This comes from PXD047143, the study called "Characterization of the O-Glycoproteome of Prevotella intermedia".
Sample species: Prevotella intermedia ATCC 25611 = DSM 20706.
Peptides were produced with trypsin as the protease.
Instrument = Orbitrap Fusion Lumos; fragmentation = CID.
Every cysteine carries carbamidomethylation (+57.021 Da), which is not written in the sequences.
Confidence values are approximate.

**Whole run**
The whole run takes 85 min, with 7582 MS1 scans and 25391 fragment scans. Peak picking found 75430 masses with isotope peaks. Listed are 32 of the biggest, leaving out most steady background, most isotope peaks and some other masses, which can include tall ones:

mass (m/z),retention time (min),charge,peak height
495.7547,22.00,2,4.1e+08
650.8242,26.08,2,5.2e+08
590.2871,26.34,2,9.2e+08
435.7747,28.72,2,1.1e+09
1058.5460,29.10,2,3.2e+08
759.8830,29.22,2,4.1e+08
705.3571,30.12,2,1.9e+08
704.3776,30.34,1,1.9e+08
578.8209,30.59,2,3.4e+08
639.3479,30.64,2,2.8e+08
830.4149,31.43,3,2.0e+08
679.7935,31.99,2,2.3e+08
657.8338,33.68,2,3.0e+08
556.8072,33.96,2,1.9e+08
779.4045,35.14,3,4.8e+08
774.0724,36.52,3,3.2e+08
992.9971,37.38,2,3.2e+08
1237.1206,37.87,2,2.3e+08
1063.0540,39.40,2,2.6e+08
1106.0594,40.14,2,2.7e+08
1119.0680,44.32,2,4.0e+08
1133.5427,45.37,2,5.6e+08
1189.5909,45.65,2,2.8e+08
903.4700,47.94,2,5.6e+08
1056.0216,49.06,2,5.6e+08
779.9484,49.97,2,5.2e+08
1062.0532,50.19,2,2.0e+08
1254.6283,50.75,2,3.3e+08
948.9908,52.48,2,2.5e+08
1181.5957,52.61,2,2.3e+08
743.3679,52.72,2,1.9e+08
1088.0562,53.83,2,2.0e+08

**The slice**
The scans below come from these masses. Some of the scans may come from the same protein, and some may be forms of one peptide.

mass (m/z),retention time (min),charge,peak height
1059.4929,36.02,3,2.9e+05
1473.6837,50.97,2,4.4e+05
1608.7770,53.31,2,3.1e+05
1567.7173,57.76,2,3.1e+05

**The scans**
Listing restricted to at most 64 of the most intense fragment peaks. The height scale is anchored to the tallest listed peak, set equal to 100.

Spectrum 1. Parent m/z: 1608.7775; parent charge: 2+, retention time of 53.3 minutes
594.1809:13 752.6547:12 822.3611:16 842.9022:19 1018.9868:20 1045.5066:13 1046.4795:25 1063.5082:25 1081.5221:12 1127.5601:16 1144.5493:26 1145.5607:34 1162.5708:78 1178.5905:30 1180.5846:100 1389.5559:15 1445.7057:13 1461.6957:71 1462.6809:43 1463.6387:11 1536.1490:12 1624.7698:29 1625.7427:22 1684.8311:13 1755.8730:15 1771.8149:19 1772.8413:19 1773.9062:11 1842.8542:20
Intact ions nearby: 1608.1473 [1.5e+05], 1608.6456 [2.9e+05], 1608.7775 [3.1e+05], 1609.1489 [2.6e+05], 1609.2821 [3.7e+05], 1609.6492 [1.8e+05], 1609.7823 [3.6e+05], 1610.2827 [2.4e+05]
Best hit: QLVSSSYSGTAVPPAFYPADFINEGVDQTR, possible, 60% or something unlisted, possible, 40%
Source protein: Isoleucine--tRNA ligase (ileS, A0A2M8TJS0), if the peptide is right
Interpreted peaks:
y10: 1178.5905
y13: 1461.6957
y14: 1624.7698
y15: 1771.8149
y16: 1842.8542
y18++: 1018.9868
b11: 1081.5221
b12: 1180.5846
b15: 1445.7057
b17: 1755.8730
y21-H2O++: 1145.5607
b11-H2O: 1063.5082
b12-H2O: 1162.5708

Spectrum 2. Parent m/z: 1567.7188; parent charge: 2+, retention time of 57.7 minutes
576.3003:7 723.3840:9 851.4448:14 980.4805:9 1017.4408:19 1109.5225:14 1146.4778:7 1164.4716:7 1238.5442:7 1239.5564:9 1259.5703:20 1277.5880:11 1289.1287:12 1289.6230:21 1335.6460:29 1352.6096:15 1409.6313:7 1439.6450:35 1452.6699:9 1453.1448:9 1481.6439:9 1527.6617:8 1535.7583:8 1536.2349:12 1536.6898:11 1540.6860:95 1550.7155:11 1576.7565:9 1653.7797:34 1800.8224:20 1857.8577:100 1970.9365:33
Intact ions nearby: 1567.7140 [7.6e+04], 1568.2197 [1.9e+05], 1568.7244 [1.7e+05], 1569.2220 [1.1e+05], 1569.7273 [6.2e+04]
Best hit: ETSM[+15.9949]PSCLIELGFITSNEEEQFLNSSR, confident, 99%
Source protein: N-acetylmuramoyl-L-alanine amidase (PI172_0819, A0AAD1BFW5)
Interpreted peaks:
y5: 576.3003
y6: 723.3840
y7: 851.4448
y8: 980.4805
y9: 1109.5225
y10: 1238.5442
y11: 1352.6096
y12: 1439.6450
y13: 1540.6860
y14: 1653.7797
y15: 1800.8224
y16: 1857.8577
y17: 1970.9365
y23++: 1335.6460
y25++: 1452.6699
b10: 1164.4716
b11: 1277.5880
b13: 1481.6439
b9-H2O: 1017.4408
b10-H2O: 1146.4778
b11-H2O: 1259.5703
b14-H2O: 1576.7565
y10 iso1: 1239.5564

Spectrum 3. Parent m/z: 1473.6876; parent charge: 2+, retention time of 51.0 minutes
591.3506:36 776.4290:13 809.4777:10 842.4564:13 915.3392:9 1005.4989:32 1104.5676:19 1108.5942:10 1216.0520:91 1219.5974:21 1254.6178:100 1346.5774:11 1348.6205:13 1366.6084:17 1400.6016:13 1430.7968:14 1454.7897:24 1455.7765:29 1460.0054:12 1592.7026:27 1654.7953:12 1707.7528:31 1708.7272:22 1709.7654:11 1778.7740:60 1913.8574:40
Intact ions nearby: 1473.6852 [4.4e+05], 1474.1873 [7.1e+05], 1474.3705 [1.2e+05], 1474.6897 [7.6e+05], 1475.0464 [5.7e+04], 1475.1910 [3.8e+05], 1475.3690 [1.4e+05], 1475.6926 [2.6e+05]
Best hit: TLSVDPAWANLADDEEDVNDNAPAYIK, probable, 90%
Source protein: a variant or close relative of Pyruvate:ferredoxin (Flavodoxin) oxidoreductase (nifJ, A0A2D3L4L9)
Interpreted peaks:
y5: 591.3506
y7: 776.4290
y9: 1005.4989
y10: 1104.5676
y11: 1219.5974
y12: 1348.6205
y14: 1592.7026
y15: 1707.7528
y16: 1778.7740
y22++: 1216.0520
y25++: 1366.6084
b16-H2O: 1709.7654

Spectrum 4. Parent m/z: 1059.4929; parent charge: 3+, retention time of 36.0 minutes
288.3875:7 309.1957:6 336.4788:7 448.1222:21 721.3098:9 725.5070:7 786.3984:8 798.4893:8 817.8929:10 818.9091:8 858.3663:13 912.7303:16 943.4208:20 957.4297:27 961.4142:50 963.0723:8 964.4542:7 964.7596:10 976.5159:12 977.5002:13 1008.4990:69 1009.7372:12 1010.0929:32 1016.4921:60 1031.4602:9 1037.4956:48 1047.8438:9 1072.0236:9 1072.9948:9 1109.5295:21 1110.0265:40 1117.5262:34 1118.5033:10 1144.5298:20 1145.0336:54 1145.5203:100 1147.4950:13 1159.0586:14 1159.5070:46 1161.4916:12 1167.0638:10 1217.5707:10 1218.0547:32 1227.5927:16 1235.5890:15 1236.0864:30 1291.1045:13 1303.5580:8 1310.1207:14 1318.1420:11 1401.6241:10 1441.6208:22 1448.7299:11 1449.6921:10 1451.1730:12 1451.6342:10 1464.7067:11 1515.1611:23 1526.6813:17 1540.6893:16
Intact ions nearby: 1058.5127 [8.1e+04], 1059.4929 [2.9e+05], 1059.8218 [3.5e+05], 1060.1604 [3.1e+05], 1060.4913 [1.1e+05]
Best hit: unidentified

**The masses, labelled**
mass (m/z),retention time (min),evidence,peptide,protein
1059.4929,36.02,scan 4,unknown,-
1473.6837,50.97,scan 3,TLSVDPAWANLADDEEDVNDNAPAYIK,a variant or close relative of nifJ
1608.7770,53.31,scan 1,QLVSSSYSGTAVPPAFYPADFINEGVDQTR (uncertain),"ileS, if the peptide is right"
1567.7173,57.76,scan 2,ETSM[+15.9949]PSCLIELGFITSNEEEQFLNSSR,N-acetylmuramoyl-L-alanine amidase (A0AAD1BFW5)